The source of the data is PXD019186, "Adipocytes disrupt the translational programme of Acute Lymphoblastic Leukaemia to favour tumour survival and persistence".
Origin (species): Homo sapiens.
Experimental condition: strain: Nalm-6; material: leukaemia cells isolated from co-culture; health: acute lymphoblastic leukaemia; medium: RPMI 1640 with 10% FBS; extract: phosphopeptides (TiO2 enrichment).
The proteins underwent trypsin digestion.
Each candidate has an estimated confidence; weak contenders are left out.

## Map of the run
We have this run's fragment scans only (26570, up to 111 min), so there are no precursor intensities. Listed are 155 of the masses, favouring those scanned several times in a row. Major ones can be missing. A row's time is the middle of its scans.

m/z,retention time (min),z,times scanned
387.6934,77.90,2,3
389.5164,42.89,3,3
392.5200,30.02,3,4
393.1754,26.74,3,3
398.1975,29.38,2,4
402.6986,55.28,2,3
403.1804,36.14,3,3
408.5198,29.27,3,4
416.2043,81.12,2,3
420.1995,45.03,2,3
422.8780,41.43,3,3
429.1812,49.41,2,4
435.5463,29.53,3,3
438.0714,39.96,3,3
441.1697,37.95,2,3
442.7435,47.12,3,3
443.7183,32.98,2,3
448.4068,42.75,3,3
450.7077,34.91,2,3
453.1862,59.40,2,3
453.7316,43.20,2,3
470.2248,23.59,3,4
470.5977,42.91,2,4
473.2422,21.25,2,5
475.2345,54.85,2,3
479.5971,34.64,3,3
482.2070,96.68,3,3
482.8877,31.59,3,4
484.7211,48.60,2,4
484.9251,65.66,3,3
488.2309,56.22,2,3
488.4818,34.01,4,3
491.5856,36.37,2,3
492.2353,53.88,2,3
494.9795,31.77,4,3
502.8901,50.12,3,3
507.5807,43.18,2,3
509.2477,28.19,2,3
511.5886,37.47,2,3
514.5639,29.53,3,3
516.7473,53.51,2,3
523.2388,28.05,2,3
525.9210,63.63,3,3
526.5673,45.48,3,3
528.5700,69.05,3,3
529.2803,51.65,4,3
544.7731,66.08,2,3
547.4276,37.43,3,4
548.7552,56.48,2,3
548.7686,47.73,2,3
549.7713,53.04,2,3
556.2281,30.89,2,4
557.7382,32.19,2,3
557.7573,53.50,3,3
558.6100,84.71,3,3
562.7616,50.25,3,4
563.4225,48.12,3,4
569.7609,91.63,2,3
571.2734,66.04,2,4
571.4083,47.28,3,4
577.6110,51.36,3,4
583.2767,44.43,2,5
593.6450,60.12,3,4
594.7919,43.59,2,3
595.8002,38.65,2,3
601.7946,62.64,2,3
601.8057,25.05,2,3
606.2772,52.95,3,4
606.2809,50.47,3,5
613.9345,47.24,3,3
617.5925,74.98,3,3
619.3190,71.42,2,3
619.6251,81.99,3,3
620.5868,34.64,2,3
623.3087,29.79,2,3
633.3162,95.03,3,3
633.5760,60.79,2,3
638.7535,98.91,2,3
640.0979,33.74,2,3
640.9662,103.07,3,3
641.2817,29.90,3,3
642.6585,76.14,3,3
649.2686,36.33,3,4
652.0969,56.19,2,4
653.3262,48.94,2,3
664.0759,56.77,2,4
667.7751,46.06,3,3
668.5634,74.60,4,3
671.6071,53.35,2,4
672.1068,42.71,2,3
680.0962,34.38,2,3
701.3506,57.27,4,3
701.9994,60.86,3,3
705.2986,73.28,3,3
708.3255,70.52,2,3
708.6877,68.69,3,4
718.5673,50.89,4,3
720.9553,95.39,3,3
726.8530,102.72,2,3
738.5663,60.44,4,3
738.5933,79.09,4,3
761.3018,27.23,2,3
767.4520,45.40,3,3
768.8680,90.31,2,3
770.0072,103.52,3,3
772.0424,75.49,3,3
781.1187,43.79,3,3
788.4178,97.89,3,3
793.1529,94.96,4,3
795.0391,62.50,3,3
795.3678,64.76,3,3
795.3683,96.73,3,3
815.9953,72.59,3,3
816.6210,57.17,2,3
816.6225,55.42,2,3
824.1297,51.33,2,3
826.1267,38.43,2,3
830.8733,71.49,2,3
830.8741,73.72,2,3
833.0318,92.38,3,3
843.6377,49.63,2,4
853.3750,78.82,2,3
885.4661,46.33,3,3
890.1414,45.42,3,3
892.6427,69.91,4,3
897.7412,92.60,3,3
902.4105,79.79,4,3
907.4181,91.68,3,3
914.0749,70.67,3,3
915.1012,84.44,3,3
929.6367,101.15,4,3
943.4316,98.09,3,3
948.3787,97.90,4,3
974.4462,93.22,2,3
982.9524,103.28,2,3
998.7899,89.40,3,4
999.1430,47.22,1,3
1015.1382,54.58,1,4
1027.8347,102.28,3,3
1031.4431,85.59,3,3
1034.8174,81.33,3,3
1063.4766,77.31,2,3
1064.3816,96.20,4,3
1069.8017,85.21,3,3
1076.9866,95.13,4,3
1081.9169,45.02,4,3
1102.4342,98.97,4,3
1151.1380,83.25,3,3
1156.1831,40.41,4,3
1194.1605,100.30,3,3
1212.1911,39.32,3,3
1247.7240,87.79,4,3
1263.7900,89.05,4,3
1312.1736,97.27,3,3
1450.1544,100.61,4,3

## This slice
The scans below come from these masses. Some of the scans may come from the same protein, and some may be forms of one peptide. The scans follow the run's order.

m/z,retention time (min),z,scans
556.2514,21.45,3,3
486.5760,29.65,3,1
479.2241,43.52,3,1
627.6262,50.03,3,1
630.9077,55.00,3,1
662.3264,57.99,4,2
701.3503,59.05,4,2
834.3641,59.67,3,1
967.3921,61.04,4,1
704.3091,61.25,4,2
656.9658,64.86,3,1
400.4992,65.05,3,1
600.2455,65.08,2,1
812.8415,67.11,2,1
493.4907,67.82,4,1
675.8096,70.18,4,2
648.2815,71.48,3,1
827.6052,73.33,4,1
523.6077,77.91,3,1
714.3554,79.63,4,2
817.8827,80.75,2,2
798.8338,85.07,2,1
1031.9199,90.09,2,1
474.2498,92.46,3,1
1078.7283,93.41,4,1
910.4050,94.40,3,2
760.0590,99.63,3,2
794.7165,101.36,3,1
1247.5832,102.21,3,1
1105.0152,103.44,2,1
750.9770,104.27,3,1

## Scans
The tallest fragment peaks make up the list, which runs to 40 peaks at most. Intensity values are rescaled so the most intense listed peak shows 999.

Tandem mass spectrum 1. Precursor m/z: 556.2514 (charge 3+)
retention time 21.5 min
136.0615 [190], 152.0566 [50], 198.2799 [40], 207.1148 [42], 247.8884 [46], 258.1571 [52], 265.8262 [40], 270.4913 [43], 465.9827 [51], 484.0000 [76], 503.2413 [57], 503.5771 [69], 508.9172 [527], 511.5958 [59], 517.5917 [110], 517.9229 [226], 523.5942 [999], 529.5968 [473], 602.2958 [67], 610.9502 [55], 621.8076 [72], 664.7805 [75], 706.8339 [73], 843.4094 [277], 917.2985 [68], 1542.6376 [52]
Peak identities:
- y(6), 602.30
- y(9), 843.41
- y(12) 2+, 621.81
- b(2), 258.16
- y(14)-H3PO4 2+, 706.83
- precursor-H3PO4 3+, 523.59
Assignment: RTS[Phospho]NERPGSGQGQGR (confidence 85%); or RT[Phospho]SNERPGSGQGQGR (confidence 5%)
The site of the modification is ambiguous.

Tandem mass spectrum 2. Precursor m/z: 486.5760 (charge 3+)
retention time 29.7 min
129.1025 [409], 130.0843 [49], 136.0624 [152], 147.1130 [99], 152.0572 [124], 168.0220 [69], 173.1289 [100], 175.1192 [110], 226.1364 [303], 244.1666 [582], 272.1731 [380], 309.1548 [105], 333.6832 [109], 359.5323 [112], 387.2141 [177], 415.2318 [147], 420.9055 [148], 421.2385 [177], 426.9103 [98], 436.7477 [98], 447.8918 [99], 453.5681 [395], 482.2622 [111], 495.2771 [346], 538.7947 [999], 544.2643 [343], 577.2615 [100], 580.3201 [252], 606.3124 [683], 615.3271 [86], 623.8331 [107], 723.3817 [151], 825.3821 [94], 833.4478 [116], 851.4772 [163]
Peak identities:
- y(1), 147.11
- y(2), 244.17
- y(6) 2+, 333.68
- y(7), 723.38
- y(8), 851.48
- y(10) 2+, 538.79
- y(10) 3+, 359.53
- y(1)-H2O, 129.10
- y(1)-NH3, 130.08
- y(11)-H3PO4 2+, 580.32
- y(12)-H3PO4 2+, 623.83
- a(2), 173.13
Assignment: LST[Phospho]PQKGPSTHPK (confidence 95%); or LS[Phospho]TPQKGPSTHPK (confidence 5%)
The site of the modification is ambiguous.

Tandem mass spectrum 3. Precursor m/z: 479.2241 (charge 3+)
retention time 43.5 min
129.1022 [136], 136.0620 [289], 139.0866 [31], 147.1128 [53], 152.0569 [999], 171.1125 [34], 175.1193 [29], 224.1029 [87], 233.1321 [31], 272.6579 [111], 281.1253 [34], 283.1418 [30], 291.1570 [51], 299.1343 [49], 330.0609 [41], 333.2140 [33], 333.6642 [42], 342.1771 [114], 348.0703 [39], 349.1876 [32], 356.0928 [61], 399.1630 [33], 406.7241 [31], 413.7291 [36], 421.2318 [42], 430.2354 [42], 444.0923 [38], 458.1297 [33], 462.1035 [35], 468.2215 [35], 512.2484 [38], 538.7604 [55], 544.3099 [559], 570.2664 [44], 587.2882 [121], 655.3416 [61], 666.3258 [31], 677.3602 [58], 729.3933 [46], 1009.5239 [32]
Peak identities:
- y(1), 147.11
- y(3), 333.21
- y(5), 544.31
- y(5) 2+, 272.66
- y(7), 729.39
- y(8) 2+, 413.73
- b(2), 171.11
- y(1)-H2O, 129.10
- y(4)-NH3, 430.24
- y(6)-NH3, 655.34
- y(10)-H3PO4, 1009.52
- b(6)-H3PO4, 512.25
- b(8)-H3PO4, 666.33
- PNS-H2O internal, 281.13
- PGQ internal, 283.14
- PNS internal, 299.13
Assignment: LGASNS[Phospho]PGQPNSVK (confidence 90%); or LGAS[Phospho]NSPGQPNSVK (confidence 10%)
The site of the modification is ambiguous.

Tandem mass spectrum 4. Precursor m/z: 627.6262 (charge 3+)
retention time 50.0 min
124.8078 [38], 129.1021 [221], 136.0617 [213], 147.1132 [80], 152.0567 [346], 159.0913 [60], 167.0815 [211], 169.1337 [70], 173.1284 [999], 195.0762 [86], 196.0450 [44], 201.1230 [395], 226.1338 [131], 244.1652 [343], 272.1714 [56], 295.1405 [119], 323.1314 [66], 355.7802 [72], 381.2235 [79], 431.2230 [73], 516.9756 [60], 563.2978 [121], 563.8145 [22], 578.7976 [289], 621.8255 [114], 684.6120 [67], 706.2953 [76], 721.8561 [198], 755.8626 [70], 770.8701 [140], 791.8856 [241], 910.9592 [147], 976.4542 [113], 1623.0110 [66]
Peak identities:
- y(1), 147.11
- y(2), 244.17
- y(3), 381.22
- y(8) 2+, 431.22
- y(9), 976.45
- y(14) 2+, 721.86
- b(2), 201.12
- y(1)-H2O, 129.10
- y(16)-H3PO4 2+, 791.89
- a(2), 173.13
Assignment: SLAS[Phospho]PAGLQDGSAQHHPK (confidence 90%)

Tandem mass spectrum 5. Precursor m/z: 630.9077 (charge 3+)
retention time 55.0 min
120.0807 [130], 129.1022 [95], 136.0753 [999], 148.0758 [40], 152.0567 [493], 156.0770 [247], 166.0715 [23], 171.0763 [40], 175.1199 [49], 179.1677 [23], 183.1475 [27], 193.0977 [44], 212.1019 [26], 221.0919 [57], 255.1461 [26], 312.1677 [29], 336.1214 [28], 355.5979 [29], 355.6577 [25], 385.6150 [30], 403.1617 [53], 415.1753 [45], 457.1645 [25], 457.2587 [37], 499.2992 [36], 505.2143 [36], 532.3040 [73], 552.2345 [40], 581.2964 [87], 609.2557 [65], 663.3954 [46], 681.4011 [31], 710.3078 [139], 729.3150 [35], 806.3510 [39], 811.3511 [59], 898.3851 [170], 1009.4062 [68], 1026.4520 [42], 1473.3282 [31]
Peak identities:
- y(1), 156.08
- y(2), 255.15
- y(3), 415.18
- y(4), 552.23
- y(5), 609.26
- y(6), 710.31
- y(6) 2+, 355.66
- y(7), 811.35
- y(8), 898.39
- y(9), 1026.45
- b(2), 221.09
- b(3), 336.12
- y(9)-NH3, 1009.41
- y(9)-NH3 2+, 505.21
- y(14)-H3PO4 2+, 729.32
- a(2), 193.10
- imm. F, 120.08
- imm. Y, 136.08
Assignment: YGDGGS[Phospho]TFQSTTGHC[Carbamidomethyl]VH (confidence 85%); or YGDGGST[Phospho]FQSTTGHC[Carbamidomethyl]VH (confidence 15%)
The site of the modification is ambiguous.

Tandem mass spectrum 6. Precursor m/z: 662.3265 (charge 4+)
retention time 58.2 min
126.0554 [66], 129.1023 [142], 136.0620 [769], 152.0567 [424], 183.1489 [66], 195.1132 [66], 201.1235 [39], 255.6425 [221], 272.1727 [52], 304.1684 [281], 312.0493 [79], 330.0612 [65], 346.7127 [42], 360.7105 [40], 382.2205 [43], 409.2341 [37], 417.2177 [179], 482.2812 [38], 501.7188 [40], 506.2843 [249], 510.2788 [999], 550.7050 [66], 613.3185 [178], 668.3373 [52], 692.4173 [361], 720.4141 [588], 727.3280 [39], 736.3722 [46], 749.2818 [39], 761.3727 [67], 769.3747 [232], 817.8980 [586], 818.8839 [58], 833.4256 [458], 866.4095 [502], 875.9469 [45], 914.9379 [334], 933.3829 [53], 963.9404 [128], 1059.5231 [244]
Peak identities:
- y(2), 272.17
- y(3), 409.23
- y(4), 506.28
- y(6), 736.37
- y(7), 833.43
- y(7) 2+, 417.22
- y(9), 1059.52
- y(17) 2+, 963.94
- b(4), 382.22
- b(5), 510.28
- b(5) 2+, 255.64
- b(6) 2+, 304.17
- b(7), 720.41
- b(7) 2+, 360.71
- y(14)-H3PO4 2+, 769.37
- y(15)-H3PO4 2+, 817.90
- a(5), 482.28
- a(7), 692.42
- PP internal, 195.11
Assignment: RPGAQPLPPPPPSQS[Phospho]PEPTEPHPR (confidence 85%); or RPGAQPLPPPPPS[Phospho]QSPEPTEPHPR (confidence 15%)
The site of the modification is ambiguous.

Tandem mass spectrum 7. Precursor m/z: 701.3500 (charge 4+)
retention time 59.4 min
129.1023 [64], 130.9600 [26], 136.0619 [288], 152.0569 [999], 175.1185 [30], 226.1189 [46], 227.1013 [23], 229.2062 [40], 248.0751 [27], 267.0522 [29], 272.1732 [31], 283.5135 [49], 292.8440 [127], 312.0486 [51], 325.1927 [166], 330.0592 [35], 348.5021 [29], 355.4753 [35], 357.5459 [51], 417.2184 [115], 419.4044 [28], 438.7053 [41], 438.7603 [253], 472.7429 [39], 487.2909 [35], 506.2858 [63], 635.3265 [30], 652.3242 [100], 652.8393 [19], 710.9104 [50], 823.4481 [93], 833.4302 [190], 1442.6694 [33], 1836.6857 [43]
Compared with scan 6, this peptide measures about 156.09 Da heavier. Shared peaks include scan 6's y(2), y(4), y(7) and y(7) 2+. Moved by the same mass, divided by the ion's charge: scan 6's b(7) 2+ to 438.76 (b(8) 2+ here).
Peak identities:
- y(1), 175.12
- y(2), 272.17
- y(4), 506.29
- y(5), 635.33
- y(7), 833.43
- y(7) 2+, 417.22
- b(8) 2+, 438.76
- b(8) 3+, 292.84
- b(9) 2+, 487.29
- b(9) 3+, 325.19
- b(10) 3+, 357.55
- b(16)-H3PO4 2+, 823.45
- PGA internal, 226.12
Assignment: RRPGAQPLPPPPPSQS[Phospho]PEPTEPHPR (confidence 70%); or RRPGAQPLPPPPPS[Phospho]QSPEPTEPHPR (confidence 20%)
The site of the modification is ambiguous.

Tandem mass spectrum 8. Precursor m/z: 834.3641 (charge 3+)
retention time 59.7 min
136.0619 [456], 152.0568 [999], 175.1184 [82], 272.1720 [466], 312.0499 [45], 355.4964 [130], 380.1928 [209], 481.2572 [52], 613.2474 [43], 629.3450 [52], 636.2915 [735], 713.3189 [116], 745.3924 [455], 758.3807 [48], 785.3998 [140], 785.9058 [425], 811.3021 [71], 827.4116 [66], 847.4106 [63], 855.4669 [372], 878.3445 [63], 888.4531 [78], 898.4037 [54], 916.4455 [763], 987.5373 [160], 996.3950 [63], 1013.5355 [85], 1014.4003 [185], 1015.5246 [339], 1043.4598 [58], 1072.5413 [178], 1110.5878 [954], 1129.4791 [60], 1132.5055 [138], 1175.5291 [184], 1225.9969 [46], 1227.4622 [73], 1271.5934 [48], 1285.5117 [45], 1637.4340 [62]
Peak identities:
- y(1), 175.12
- y(2), 272.17
- y(6), 811.30
- y(8), 996.40
- y(11), 1227.46
- b(5), 629.35
- b(6), 758.38
- b(8), 916.45
- b(9), 1015.52
- b(10), 1072.54
- y(6)-H3PO4, 713.32
- y(8)-H3PO4, 898.40
- y(11)-H3PO4, 1129.48
- b(7)-H2O, 827.41
Assignment: LREVMESAVGNSSGSGQNEES[Phospho]PR selected as M+1 (confidence 90%)

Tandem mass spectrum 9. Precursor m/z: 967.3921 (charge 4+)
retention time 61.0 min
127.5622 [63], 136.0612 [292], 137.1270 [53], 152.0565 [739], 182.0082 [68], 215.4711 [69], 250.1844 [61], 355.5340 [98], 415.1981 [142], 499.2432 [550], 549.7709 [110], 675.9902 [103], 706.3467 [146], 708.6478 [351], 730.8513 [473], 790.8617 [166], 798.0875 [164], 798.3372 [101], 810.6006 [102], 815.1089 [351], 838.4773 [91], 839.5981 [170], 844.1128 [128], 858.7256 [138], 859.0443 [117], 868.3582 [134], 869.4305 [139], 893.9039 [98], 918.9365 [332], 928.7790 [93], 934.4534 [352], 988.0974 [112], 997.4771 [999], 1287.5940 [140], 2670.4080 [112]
Peak identities:
- y(8), 706.35
- y(11), 997.48
- y(11) 2+, 499.24
- y(12) 2+, 549.77
- y(16) 2+, 730.85
- y(22) 3+, 708.65
- b(3), 415.20
- y(28)-H3PO4 2+, 1287.59
Assignment: IWDPT[Phospho]PSHT[Phospho]PAGAAT[Phospho]PGRGDT[Phospho]PGHATPGHGGATSSAR (confidence 20%); or IWDPTPS[Phospho]HT[Phospho]PAGAAT[Phospho]PGRGDT[Phospho]PGHATPGHGGATSSAR (confidence 15%); or IWDPT[Phospho]PS[Phospho]HTPAGAAT[Phospho]PGRGDT[Phospho]PGHATPGHGGATSSAR (confidence 10%); or IWDPT[Phospho]PS[Phospho]HT[Phospho]PAGAATPGRGDT[Phospho]PGHATPGHGGATSSAR (confidence 5%)
The site of the modification is ambiguous.

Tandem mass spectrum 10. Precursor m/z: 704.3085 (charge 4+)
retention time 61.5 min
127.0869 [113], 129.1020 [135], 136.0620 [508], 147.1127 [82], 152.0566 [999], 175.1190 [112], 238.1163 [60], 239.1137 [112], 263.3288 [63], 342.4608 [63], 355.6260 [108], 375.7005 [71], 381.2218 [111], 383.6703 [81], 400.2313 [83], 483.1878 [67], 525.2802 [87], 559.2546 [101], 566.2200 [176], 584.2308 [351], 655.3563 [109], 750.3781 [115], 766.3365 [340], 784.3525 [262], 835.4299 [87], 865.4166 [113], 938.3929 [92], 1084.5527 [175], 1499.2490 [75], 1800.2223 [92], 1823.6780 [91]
Peak identities:
- y(1), 147.11
- y(3), 381.22
- y(5), 525.28
- y(7), 750.38
- y(7) 2+, 375.70
- b(2), 239.11
- b(4), 483.19
- b(5), 584.23
- b(7), 784.35
- y(1)-H2O, 129.10
- y(11)-H3PO4, 1084.55
- b(5)-H2O, 566.22
- b(7)-H2O, 766.34
- b(7)-H2O 2+, 383.67
- b(8)-H2O, 865.42
Assignment: HTEDTISVASSLHSS[Phospho]PPAS[Phospho]PQGSPHK (confidence 45%); or HTEDTISVAS[Phospho]SLHSSPPAS[Phospho]PQGSPHK (confidence 10%); or HTEDTISVASS[Phospho]LHSSPPAS[Phospho]PQGSPHK (confidence 10%); or HTEDTISVASSLHS[Phospho]SPPAS[Phospho]PQGSPHK (confidence 10%)
The site of the modification is ambiguous.

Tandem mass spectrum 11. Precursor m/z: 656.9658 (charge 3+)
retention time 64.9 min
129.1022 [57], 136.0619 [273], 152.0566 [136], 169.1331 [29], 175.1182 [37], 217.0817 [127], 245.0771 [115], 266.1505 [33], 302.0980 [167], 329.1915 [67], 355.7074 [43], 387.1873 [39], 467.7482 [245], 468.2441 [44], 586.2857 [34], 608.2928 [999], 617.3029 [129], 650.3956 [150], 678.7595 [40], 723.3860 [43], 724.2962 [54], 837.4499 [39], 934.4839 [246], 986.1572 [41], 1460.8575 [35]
Peak identities:
- y(1), 175.12
- y(3), 329.19
- y(7), 723.39
- y(9), 934.48
- y(9) 2+, 467.75
- b(2), 245.08
- b(3), 302.10
- a(2), 217.08
Assignment: DEGIQES[Phospho]PVPNGHSLPGR (confidence 90%)

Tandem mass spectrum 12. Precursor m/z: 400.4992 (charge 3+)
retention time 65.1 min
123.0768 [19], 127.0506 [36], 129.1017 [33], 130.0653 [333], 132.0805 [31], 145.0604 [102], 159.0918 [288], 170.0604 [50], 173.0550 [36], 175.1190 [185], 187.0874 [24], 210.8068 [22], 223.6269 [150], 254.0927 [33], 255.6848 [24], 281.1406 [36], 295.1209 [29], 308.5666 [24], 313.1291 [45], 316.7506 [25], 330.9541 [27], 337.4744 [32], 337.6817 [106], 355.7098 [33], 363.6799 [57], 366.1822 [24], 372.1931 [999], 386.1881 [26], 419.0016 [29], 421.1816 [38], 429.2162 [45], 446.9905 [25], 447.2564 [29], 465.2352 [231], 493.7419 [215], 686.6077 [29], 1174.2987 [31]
Peak identities:
- y(1), 175.12
- y(3) 2+, 223.63
- y(4) 2+, 281.14
- y(5) 2+, 337.68
- y(6) 2+, 421.18
- b(2), 173.06
- y(3)-NH3, 429.22
- y(6)-H3PO4 2+, 372.19
- y(7)-H3PO4 2+, 465.24
- y(8)-H3PO4 2+, 493.74
- a(2), 145.06
- imm. W, 159.09
Assignment: DGWS[Phospho]LDRDR (confidence 99%)

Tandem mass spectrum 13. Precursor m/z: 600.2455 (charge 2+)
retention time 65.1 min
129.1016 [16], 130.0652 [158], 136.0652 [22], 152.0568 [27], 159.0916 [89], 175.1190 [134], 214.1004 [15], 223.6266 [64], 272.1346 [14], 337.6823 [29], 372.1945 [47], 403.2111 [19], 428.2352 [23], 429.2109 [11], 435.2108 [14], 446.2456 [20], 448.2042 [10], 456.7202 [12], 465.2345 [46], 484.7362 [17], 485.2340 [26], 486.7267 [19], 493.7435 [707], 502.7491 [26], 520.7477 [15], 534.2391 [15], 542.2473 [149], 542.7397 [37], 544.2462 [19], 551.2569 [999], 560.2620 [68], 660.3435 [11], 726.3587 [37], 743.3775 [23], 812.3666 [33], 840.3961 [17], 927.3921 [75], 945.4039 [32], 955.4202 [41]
Peak identities:
- y(1), 175.12
- y(3), 446.25
- y(5) 2+, 337.68
- y(8) 2+, 542.74
- y(2)-H2O, 272.13
- y(3)-H2O, 428.24
- y(4)-NH3, 544.25
- y(6)-H3PO4, 743.38
- y(6)-H3PO4 2+, 372.19
- y(7)-H3PO4 2+, 465.23
- y(8)-H3PO4 2+, 493.74
- b(7)-H3PO4, 812.37
- b(8)-H3PO4, 927.39
- precursor-H3PO4 2+, 551.26
- imm. W, 159.09
Assignment: DGWS[Phospho]LDRDR (confidence 99%)

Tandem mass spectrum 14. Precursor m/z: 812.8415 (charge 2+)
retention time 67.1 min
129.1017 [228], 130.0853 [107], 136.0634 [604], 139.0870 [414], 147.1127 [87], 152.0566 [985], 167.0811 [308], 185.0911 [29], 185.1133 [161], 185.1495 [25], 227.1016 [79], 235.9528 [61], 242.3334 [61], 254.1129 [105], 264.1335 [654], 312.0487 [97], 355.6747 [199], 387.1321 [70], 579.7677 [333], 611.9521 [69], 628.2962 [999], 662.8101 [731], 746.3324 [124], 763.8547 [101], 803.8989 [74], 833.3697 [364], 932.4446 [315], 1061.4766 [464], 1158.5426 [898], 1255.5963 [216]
Peak identities:
- y(1), 147.11
- y(6), 746.33
- y(7), 833.37
- y(8), 932.44
- y(9), 1061.48
- y(10), 1158.54
- y(10) 2+, 579.77
- y(11), 1255.60
- y(11) 2+, 628.30
- y(1)-H2O, 129.10
- y(1)-NH3, 130.09
- y(12)-H3PO4 2+, 662.81
- b(2)-H2O, 185.09
- precursor-H3PO4 2+, 763.85
- PE internal, 227.10
Assignment: TTS[Phospho]PPEVSGYSYEK (confidence 85%); or T[Phospho]TSPPEVSGYSYEK (confidence 10%)
The site of the modification is ambiguous.

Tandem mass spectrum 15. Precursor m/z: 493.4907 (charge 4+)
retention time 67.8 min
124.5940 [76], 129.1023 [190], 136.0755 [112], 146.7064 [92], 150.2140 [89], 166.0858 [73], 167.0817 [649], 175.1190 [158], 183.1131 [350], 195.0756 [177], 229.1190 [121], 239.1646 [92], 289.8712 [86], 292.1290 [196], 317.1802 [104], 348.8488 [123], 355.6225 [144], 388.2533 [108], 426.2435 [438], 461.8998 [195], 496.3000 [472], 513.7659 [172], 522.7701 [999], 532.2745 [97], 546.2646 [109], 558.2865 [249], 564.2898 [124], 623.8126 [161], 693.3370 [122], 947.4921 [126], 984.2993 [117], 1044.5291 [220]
Peak identities:
- y(1), 175.12
- y(4), 496.30
- y(5) 2+, 317.18
- y(9), 947.49
- y(10), 1044.53
- y(10) 2+, 522.77
- y(10) 3+, 348.85
- y(11) 2+, 558.29
- y(12) 2+, 623.81
- y(13) 3+, 461.90
- y(16) 3+, 564.29
- y(10)-H2O 2+, 513.77
- b(2)-H3PO4, 183.11
Assignment: LS[Phospho]PPLHMAPGAGEHHLAR (confidence 99%)

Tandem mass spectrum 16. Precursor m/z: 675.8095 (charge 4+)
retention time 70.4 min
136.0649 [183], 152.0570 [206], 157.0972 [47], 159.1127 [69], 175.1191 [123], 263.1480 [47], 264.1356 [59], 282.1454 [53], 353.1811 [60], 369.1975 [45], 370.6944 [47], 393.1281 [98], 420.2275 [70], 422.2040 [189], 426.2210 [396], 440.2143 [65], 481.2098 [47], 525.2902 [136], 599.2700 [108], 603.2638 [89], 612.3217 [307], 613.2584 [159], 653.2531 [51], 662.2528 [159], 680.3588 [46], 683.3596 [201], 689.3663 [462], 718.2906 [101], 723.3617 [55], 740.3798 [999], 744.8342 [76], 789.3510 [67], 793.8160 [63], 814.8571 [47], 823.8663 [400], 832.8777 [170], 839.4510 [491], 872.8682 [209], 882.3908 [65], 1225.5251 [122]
Peak identities:
- y(1), 175.12
- y(3), 369.20
- y(4), 426.22
- y(5), 525.29
- y(5) 2+, 263.15
- y(6), 612.32
- y(7), 683.36
- y(8), 740.38
- y(8) 2+, 370.69
- y(9), 839.45
- y(9) 2+, 420.23
- y(15) 2+, 689.37
- b(10) 2+, 662.25
- y(15)-H2O 2+, 680.36
- b(3)-H3PO4, 393.13
- b(5)-H3PO4, 603.26
- b(6)-H3PO4, 718.29
- b(8)-H3PO4 2+, 481.21
- b(10)-H3PO4, 1225.53
- b(10)-H2O 2+, 653.25
- b(13)-H2O 2+, 793.82
- b(14)-H3PO4 2+, 789.35
- b(15)-H3PO4 2+, 832.88
- VG internal, 157.10
- PPS-H2O internal, 264.14
- PPS internal, 282.15
- PPSA internal, 353.18
- PPSAS internal, 440.21
Assignment: S[Phospho]RS[Phospho]PLDKDTYPPSASVVGASVGGHR (confidence 99%)

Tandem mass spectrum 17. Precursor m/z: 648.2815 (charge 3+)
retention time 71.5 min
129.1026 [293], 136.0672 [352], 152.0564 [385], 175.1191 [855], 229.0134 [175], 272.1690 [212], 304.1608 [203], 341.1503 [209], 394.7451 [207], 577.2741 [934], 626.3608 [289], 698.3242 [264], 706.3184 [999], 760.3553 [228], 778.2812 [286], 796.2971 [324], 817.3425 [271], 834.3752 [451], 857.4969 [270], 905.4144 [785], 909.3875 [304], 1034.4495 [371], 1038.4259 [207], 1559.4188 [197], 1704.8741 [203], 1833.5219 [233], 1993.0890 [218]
Peak identities:
- y(1), 175.12
- y(2), 304.16
- y(4), 577.27
- y(5), 706.32
- y(6), 834.38
- y(7), 905.41
- y(8), 1034.45
- b(8), 796.30
- b(9), 909.39
- b(10), 1038.43
- y(6)-NH3, 817.34
- b(8)-H3PO4, 698.32
- b(8)-H2O, 778.28
Assignment: RDS[Phospho]GVGSGLEAQESWER (confidence 75%); or RDSGVGS[Phospho]GLEAQESWER (confidence 20%)
The site of the modification is ambiguous.

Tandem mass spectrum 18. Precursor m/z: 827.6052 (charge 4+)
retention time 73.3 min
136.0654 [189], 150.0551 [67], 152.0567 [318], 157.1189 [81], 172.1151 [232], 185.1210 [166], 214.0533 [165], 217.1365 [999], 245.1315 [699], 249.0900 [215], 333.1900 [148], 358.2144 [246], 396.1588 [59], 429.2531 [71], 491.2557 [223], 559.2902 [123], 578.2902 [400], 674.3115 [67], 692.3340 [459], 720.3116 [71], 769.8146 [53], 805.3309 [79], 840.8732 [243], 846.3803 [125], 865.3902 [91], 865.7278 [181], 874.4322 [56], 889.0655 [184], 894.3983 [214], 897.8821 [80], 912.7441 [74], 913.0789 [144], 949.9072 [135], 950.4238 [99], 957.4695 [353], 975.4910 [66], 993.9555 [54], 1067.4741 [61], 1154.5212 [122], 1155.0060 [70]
Peak identities:
- y(3), 333.19
- y(5), 491.26
- y(6), 578.29
- y(7), 692.33
- b(2), 245.13
- b(3), 358.21
- b(4), 429.25
- y(7)-H2O, 674.31
- y(9)-H3PO4, 874.43
- y(10)-H3PO4, 975.49
- y(11)-H2O, 1154.52
- a(2), 217.14
Assignment: MLLAAGSAASGNNHRDDDTAS[Phospho]VTS[Phospho]LNSSATGR (confidence 25%); or MLLAAGS[Phospho]AASGNNHRDDDTASVTS[Phospho]LNSSATGR (confidence 10%); or MLLAAGSAAS[Phospho]GNNHRDDDTASVTS[Phospho]LNSSATGR (confidence 10%); or MLLAAGSAASGNNHRDDDTASVT[Phospho]S[Phospho]LNSSATGR (confidence 10%)
The site of the modification is ambiguous.

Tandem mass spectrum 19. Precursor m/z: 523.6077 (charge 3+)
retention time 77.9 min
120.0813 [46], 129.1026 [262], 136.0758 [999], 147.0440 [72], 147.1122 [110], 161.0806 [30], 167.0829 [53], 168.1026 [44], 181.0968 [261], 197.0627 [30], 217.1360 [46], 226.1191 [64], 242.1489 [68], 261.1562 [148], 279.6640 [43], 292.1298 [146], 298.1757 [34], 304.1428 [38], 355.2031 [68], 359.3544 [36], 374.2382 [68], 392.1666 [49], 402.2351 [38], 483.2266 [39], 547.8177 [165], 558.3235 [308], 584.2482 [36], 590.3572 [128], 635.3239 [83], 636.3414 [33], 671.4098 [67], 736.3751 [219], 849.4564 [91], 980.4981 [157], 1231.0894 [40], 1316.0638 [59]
Peak identities:
- y(1), 147.11
- y(2), 261.16
- y(3), 374.24
- y(5), 558.32
- y(5) 2+, 279.66
- y(6), 671.41
- b(2), 292.13
- y(1)-H2O, 129.10
- y(11)-H3PO4 2+, 590.36
- QL internal, 242.15
- LPS internal, 298.18
- imm. Y, 136.08
Assignment: YQLS[Phospho]PTKLPSINK (confidence 90%); or YQLSPT[Phospho]KLPSINK (confidence 5%)
The site of the modification is ambiguous.

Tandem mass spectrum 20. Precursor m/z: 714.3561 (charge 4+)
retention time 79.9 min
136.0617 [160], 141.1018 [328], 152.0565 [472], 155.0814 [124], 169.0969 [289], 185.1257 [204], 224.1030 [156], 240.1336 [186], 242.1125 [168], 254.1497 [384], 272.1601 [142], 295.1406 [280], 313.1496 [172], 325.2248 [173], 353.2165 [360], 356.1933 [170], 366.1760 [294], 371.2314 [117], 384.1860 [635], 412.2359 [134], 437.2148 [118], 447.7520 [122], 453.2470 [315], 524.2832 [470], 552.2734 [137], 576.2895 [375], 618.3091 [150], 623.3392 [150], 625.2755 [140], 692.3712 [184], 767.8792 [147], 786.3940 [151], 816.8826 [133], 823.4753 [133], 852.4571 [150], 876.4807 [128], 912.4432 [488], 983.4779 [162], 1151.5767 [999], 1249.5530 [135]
Peak identities:
- y(6), 618.31
- y(8), 786.39
- y(13), 1249.55
- y(13) 2+, 625.28
- y(18) 2+, 816.88
- b(2), 185.13
- b(3), 272.16
- b(4), 371.23
- b(10), 823.48
- y(10)-H3PO4, 912.44
- y(11)-H3PO4, 983.48
- y(13)-H3PO4, 1151.58
- y(13)-H3PO4 2+, 576.29
- y(18)-H3PO4 2+, 767.88
- b(3)-H2O, 254.15
- b(4)-H2O, 353.22
- b(11)-H2O, 876.48
- PA-CO internal, 141.10
- PG internal, 155.08
- PA internal, 169.10
- PGS-H2O internal, 224.10
- AAP internal, 240.13
- PGS internal, 242.11
- APGS internal, 313.15
- PGSAA internal, 384.19
- PAGGAV internal, 453.25
Assignment: LASVPAGGAVAVSAAPGSAAPAAGS[Phospho]APAAAEEK (confidence 90%)

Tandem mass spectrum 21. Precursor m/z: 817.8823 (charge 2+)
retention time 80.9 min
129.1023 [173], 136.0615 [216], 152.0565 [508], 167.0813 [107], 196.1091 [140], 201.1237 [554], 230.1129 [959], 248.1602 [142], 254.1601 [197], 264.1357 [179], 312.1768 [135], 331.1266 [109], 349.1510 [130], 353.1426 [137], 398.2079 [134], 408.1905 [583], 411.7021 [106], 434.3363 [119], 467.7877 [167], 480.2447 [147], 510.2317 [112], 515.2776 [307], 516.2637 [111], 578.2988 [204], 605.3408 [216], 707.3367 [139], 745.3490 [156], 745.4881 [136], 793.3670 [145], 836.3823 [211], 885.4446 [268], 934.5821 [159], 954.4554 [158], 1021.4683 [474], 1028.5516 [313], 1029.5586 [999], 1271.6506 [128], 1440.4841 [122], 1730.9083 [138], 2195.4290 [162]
Peak identities:
- y(5), 605.34
- y(10), 1028.55
- b(3)-H2O, 196.11
- a(2), 129.10
Assignment: GVGS[Phospho]PEPGPTAPYLGR (confidence 60%)

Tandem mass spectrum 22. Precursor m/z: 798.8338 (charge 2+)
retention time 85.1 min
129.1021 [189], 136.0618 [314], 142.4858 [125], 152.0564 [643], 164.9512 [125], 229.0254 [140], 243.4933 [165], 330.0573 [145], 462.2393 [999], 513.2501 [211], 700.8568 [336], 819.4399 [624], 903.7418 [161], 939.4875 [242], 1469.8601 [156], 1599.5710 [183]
Peak identities:
- y(4), 462.24
- y(7), 819.44
- y(1)-H2O, 129.10
- b(5)-H3PO4, 513.25
Assignment: MS[Phospho]PSKS[Phospho]PFLPSMK (confidence 55%); or MSPS[Phospho]KS[Phospho]PFLPSMK (confidence 30%); or MS[Phospho]PS[Phospho]KSPFLPSMK (confidence 5%)
The site of the modification is ambiguous.

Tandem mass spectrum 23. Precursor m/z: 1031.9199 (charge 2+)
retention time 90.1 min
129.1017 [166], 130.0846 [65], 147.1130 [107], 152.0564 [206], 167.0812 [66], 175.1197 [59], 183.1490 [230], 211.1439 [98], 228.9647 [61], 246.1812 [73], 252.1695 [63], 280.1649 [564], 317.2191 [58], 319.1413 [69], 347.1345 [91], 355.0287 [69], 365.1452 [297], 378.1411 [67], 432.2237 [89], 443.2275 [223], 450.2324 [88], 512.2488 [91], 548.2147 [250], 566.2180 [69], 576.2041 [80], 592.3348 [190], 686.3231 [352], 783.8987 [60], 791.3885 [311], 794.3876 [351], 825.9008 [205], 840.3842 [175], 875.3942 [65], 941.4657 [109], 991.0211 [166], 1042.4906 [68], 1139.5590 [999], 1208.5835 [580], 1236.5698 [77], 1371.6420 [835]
Peak identities:
- y(1), 147.11
- y(2), 246.18
- y(3), 317.22
- y(6), 592.33
- y(8), 794.39
- y(9), 941.47
- y(11), 1139.56
- y(15) 2+, 840.38
- y(1)-H2O, 129.10
- y(1)-NH3, 130.08
- y(12)-H3PO4, 1208.58
- y(13)-H3PO4, 1371.64
- y(13)-H3PO4 2+, 686.32
- y(15)-H3PO4 2+, 791.39
- b(5)-H2O, 576.20
- PL-CO internal, 183.15
- PL internal, 211.14
- S[Phospho]PL internal, 378.14
Assignment: ESS[Phospho]PLYS[Phospho]PTFSDSTSAVK (confidence 75%); or ES[Phospho]SPLYS[Phospho]PTFSDSTSAVK (confidence 20%)
The site of the modification is ambiguous.

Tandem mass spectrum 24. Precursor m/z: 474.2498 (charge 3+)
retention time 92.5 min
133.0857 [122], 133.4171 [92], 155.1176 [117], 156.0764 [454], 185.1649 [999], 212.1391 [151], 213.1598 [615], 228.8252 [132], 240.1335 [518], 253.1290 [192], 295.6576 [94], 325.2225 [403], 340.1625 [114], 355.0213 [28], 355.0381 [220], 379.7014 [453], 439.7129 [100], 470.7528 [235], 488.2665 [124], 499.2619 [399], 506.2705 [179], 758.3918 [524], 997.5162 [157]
Peak identities:
- y(1), 156.08
- y(2), 253.13
- y(3), 340.16
- y(5) 2+, 295.66
- y(7), 758.39
- y(7) 2+, 379.70
- b(2), 213.16
- y(9)-H3PO4 2+, 470.75
- y(10)-H3PO4, 997.52
- y(10)-H3PO4 2+, 499.26
- a(2), 185.16
- PAHLS internal, 506.27
Assignment: LVIGS[Phospho]LPAHLSPH (confidence 99%)

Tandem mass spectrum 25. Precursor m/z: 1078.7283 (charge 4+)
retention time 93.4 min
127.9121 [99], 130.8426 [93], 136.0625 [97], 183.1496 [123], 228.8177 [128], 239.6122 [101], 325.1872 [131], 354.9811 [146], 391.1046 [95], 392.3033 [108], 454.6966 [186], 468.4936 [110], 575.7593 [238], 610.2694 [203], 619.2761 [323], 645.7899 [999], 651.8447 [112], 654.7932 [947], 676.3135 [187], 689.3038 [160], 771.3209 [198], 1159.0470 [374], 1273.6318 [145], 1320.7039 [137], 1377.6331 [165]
Peak identities: none
Assignment: no peptide assigned

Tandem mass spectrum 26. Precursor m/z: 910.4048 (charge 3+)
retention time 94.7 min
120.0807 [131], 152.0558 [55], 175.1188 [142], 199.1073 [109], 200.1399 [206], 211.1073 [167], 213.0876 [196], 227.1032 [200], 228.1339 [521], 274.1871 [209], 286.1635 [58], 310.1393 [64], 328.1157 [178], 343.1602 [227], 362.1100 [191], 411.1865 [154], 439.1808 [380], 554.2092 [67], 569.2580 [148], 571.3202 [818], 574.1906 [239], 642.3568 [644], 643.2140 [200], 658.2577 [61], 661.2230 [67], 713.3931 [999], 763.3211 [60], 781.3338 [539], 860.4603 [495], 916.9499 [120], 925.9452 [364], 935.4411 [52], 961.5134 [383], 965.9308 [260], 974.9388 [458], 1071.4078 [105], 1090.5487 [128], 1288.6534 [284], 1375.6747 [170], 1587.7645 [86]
Peak identities:
- y(1), 175.12
- y(2), 274.19
- y(5), 571.32
- y(5) 2+, 286.16
- y(6), 642.36
- y(7), 713.39
- y(8), 860.46
- y(9), 961.51
- y(10), 1090.55
- y(12), 1288.65
- y(13), 1375.67
- y(15), 1587.76
- y(18) 2+, 974.94
- b(2), 228.13
- b(3), 343.16
- b(7), 781.33
- y(18)-H3PO4 2+, 925.95
- y(18)-H2O 2+, 965.93
- b(2)-NH3, 211.11
- b(7)-H2O, 763.32
- a(2), 200.14
- PT internal, 199.11
- DP internal, 213.09
- PE internal, 227.10
- PDP internal, 310.14
- DPD internal, 328.12
- PPS[Phospho] internal, 362.11
- PDPE internal, 439.18
- PPS[Phospho]PD internal, 574.19
- PPS[Phospho]PDS internal, 661.22
- imm. F, 120.08
Assignment: NLDPDPEPPS[Phospho]PDSPTETFAAPAEVR (confidence 95%)

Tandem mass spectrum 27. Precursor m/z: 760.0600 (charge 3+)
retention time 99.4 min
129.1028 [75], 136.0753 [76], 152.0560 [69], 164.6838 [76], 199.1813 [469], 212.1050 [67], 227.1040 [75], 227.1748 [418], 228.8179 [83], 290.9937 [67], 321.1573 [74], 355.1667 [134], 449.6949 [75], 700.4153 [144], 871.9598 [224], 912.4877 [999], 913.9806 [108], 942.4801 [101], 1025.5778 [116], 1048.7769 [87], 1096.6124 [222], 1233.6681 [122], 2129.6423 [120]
Peak identities:
- y(6), 700.42
- y(8), 912.49
- y(9), 1025.58
- y(10), 1096.61
- y(11), 1233.67
- y(16) 2+, 871.96
- b(2), 227.17
- a(2), 199.18
- PE internal, 227.10
Assignment: LLAGT[Phospho]PEPSVHALPDALNNLR (confidence 90%)

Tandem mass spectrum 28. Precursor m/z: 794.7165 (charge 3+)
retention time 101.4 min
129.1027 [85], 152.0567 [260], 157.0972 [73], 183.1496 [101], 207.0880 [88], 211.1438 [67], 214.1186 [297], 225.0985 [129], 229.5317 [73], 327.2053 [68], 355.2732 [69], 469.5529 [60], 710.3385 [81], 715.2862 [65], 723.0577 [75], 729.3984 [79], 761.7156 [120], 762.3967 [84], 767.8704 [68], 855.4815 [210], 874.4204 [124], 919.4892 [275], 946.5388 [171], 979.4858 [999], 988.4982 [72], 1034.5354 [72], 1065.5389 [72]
Peak identities:
- y(8), 979.49
- b(3), 355.27
- y(1)-H2O, 129.10
- y(3)-H3PO4, 327.21
Assignment: KLIDSLEWMDDGLVNDIT[Phospho]PK (confidence 40%)

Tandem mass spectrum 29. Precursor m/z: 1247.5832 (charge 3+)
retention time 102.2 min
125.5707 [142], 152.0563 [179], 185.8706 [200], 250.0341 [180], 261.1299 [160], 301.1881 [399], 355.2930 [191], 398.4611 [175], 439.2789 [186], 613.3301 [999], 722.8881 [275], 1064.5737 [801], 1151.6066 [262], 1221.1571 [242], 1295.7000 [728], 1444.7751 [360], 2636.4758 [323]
Peak identities:
- y(3), 301.19
- y(7), 613.33
- y(12), 1064.57
- y(13), 1151.61
- y(16), 1444.78
- y(16) 2+, 722.89
Assignment: AMVADNSLYDPESPVTPST[Phospho]PGSPPVSPGPLSPGGTPGK (confidence 15%); or AMVADNSLYDPES[Phospho]PVTPSTPGSPPVSPGPLSPGGTPGK (confidence 10%); or AMVADNSLY[Phospho]DPESPVTPSTPGSPPVSPGPLSPGGTPGK (confidence 10%); or AMVADNSLYDPESPVT[Phospho]PSTPGSPPVSPGPLSPGGTPGK (confidence 10%)
The site of the modification is ambiguous.

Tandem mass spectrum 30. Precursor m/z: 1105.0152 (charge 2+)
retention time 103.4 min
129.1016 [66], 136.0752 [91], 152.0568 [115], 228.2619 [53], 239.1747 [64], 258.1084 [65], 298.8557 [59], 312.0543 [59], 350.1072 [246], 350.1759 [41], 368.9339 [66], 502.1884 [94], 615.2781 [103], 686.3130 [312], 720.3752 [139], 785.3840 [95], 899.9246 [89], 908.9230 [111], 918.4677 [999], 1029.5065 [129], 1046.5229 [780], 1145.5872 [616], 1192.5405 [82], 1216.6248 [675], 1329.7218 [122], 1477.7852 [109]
Peak identities:
- y(6), 720.38
- y(8), 918.47
- y(9), 1046.52
- y(10), 1145.59
- y(11), 1216.62
- y(12), 1329.72
- b(3), 350.18
- y(9)-NH3, 1029.51
- imm. Y, 136.08
Assignment: VYSSS[Phospho]EFLAVQPTPTFAER (confidence 40%); or VYSS[Phospho]SEFLAVQPTPTFAER (confidence 35%); or VYS[Phospho]SSEFLAVQPTPTFAER (confidence 10%); or VY[Phospho]SSSEFLAVQPTPTFAER (confidence 5%)
The site of the modification is ambiguous.

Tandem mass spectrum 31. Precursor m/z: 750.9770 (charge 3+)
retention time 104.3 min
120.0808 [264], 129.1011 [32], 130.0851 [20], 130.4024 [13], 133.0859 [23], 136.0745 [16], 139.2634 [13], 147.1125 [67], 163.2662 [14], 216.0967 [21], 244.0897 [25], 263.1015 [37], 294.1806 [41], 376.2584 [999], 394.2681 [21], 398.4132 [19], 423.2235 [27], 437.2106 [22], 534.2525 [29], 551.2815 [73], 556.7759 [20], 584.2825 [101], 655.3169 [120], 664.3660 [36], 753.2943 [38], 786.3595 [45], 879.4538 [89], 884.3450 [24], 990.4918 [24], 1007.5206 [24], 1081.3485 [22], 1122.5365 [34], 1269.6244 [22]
Peak identities:
- y(1), 147.11
- y(2), 294.18
- y(3), 423.22
- y(4), 551.28
- y(5), 664.37
- y(7), 879.45
- y(8), 1007.52
- y(9), 1122.54
- y(1)-H2O, 129.10
- y(1)-NH3, 130.09
- y(4)-NH3, 534.25
- y(8)-NH3, 990.49
- b(7)-H3PO4, 753.29
- imm. F, 120.08
Assignment: AT[Phospho]S[Phospho]NVFAMFDQSQIQEFK (confidence 99%)

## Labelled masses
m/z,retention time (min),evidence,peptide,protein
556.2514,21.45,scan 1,RTS[Phospho]NERPGSGQGQGR (site uncertain),SNIP1
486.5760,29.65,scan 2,LST[Phospho]PQKGPSTHPK (site uncertain),MSL1
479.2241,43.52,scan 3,LGASNS[Phospho]PGQPNSVK (site uncertain),RBM25
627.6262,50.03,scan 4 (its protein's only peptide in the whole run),SLAS[Phospho]PAGLQDGSAQHHPK,HPS4 (rests on one peptide)
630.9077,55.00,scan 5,YGDGGS[Phospho]TFQSTTGHC[Carbamidomethyl]VH (site uncertain),HNRNPH1
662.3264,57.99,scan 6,RPGAQPLPPPPPSQS[Phospho]PEPTEPHPR (site uncertain),MBD1
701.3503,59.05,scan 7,RRPGAQPLPPPPPSQS[Phospho]PEPTEPHPR (site uncertain),MBD1
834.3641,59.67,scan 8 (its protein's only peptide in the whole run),LREVMESAVGNSSGSGQNEES[Phospho]PR selected as M+1,FBXO28 (rests on one peptide)
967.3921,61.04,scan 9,IWDPT[Phospho]PSHT[Phospho]PAGAAT[Phospho]PGRGDT[Phospho]PGHATPGHGGATSSAR (only a guess),"SF3B1, if the peptide is right"
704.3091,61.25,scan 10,HTEDTISVASSLHSS[Phospho]PPAS[Phospho]PQGSPHK (only a guess),"RAPGEF6, if the peptide is right"
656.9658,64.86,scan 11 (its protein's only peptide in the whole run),DEGIQES[Phospho]PVPNGHSLPGR,PAX5 (rests on one peptide)
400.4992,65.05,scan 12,DGWS[Phospho]LDRDR,RBM15
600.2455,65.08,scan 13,DGWS[Phospho]LDRDR,RBM15
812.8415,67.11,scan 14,TTS[Phospho]PPEVSGYSYEK (site uncertain),MAP1B
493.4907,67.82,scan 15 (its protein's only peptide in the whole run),LS[Phospho]PPLHMAPGAGEHHLAR,MEX3B (rests on one peptide)
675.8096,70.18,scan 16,S[Phospho]RS[Phospho]PLDKDTYPPSASVVGASVGGHR,RBM15
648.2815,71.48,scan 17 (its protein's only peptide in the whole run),RDS[Phospho]GVGSGLEAQESWER (site uncertain),SCAP (rests on one peptide)
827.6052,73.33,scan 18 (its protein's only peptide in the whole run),MLLAAGSAASGNNHRDDDTAS[Phospho]VTS[Phospho]LNSSATGR (only a guess),"TAF1, if the peptide is right (rests on one peptide)"
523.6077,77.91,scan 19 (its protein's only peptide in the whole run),YQLS[Phospho]PTKLPSINK (site uncertain),NBN (rests on one peptide)
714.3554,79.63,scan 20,LASVPAGGAVAVSAAPGSAAPAAGS[Phospho]APAAAEEK,RPLP2
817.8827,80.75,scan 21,GVGS[Phospho]PEPGPTAPYLGR (uncertain),"ZDHHC5, if the peptide is right"
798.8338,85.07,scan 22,MS[Phospho]PSKS[Phospho]PFLPSMK (site uncertain),ARID1B
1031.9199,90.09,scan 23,ESS[Phospho]PLYS[Phospho]PTFSDSTSAVK (site uncertain),MAP1B
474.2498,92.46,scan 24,LVIGS[Phospho]LPAHLSPH,ZNRF2
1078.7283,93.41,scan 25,not assigned,-
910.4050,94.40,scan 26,NLDPDPEPPS[Phospho]PDSPTETFAAPAEVR,SPINDOC
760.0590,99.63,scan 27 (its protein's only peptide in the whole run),LLAGT[Phospho]PEPSVHALPDALNNLR,DLL3 (rests on one peptide)
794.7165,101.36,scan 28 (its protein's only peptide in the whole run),KLIDSLEWMDDGLVNDIT[Phospho]PK (only a guess),"FAR1, if the peptide is right (rests on one peptide)"
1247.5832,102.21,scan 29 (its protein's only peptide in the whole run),AMVADNSLYDPESPVTPST[Phospho]PGSPPVSPGPLSPGGTPGK (only a guess),"RELL1, if the peptide is right (rests on one peptide)"
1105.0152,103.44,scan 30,VYSSS[Phospho]EFLAVQPTPTFAER (site uncertain),MAST3
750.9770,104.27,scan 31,AT[Phospho]S[Phospho]NVFAMFDQSQIQEFK,MYL9 (or a close relative)

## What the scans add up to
- Scans 6 and 7: 2 peptides of Methyl-CpG-binding domain protein 1 (MBD1, Q9UIS9). These scans cover residues 282-306 of its 605 residues.
- Scans 12, 13 and 16: 2 peptides of RNA-binding protein 15 (RBM15, Q96T37). These scans cover residues 257-281 and 619-627 of its 977 residues.
- Scans 14 and 23: 2 peptides of Microtubule-associated protein 1B (MAP1B, P46821). These scans cover residues 1791-1808 and 1963-1976 of its 2468 residues.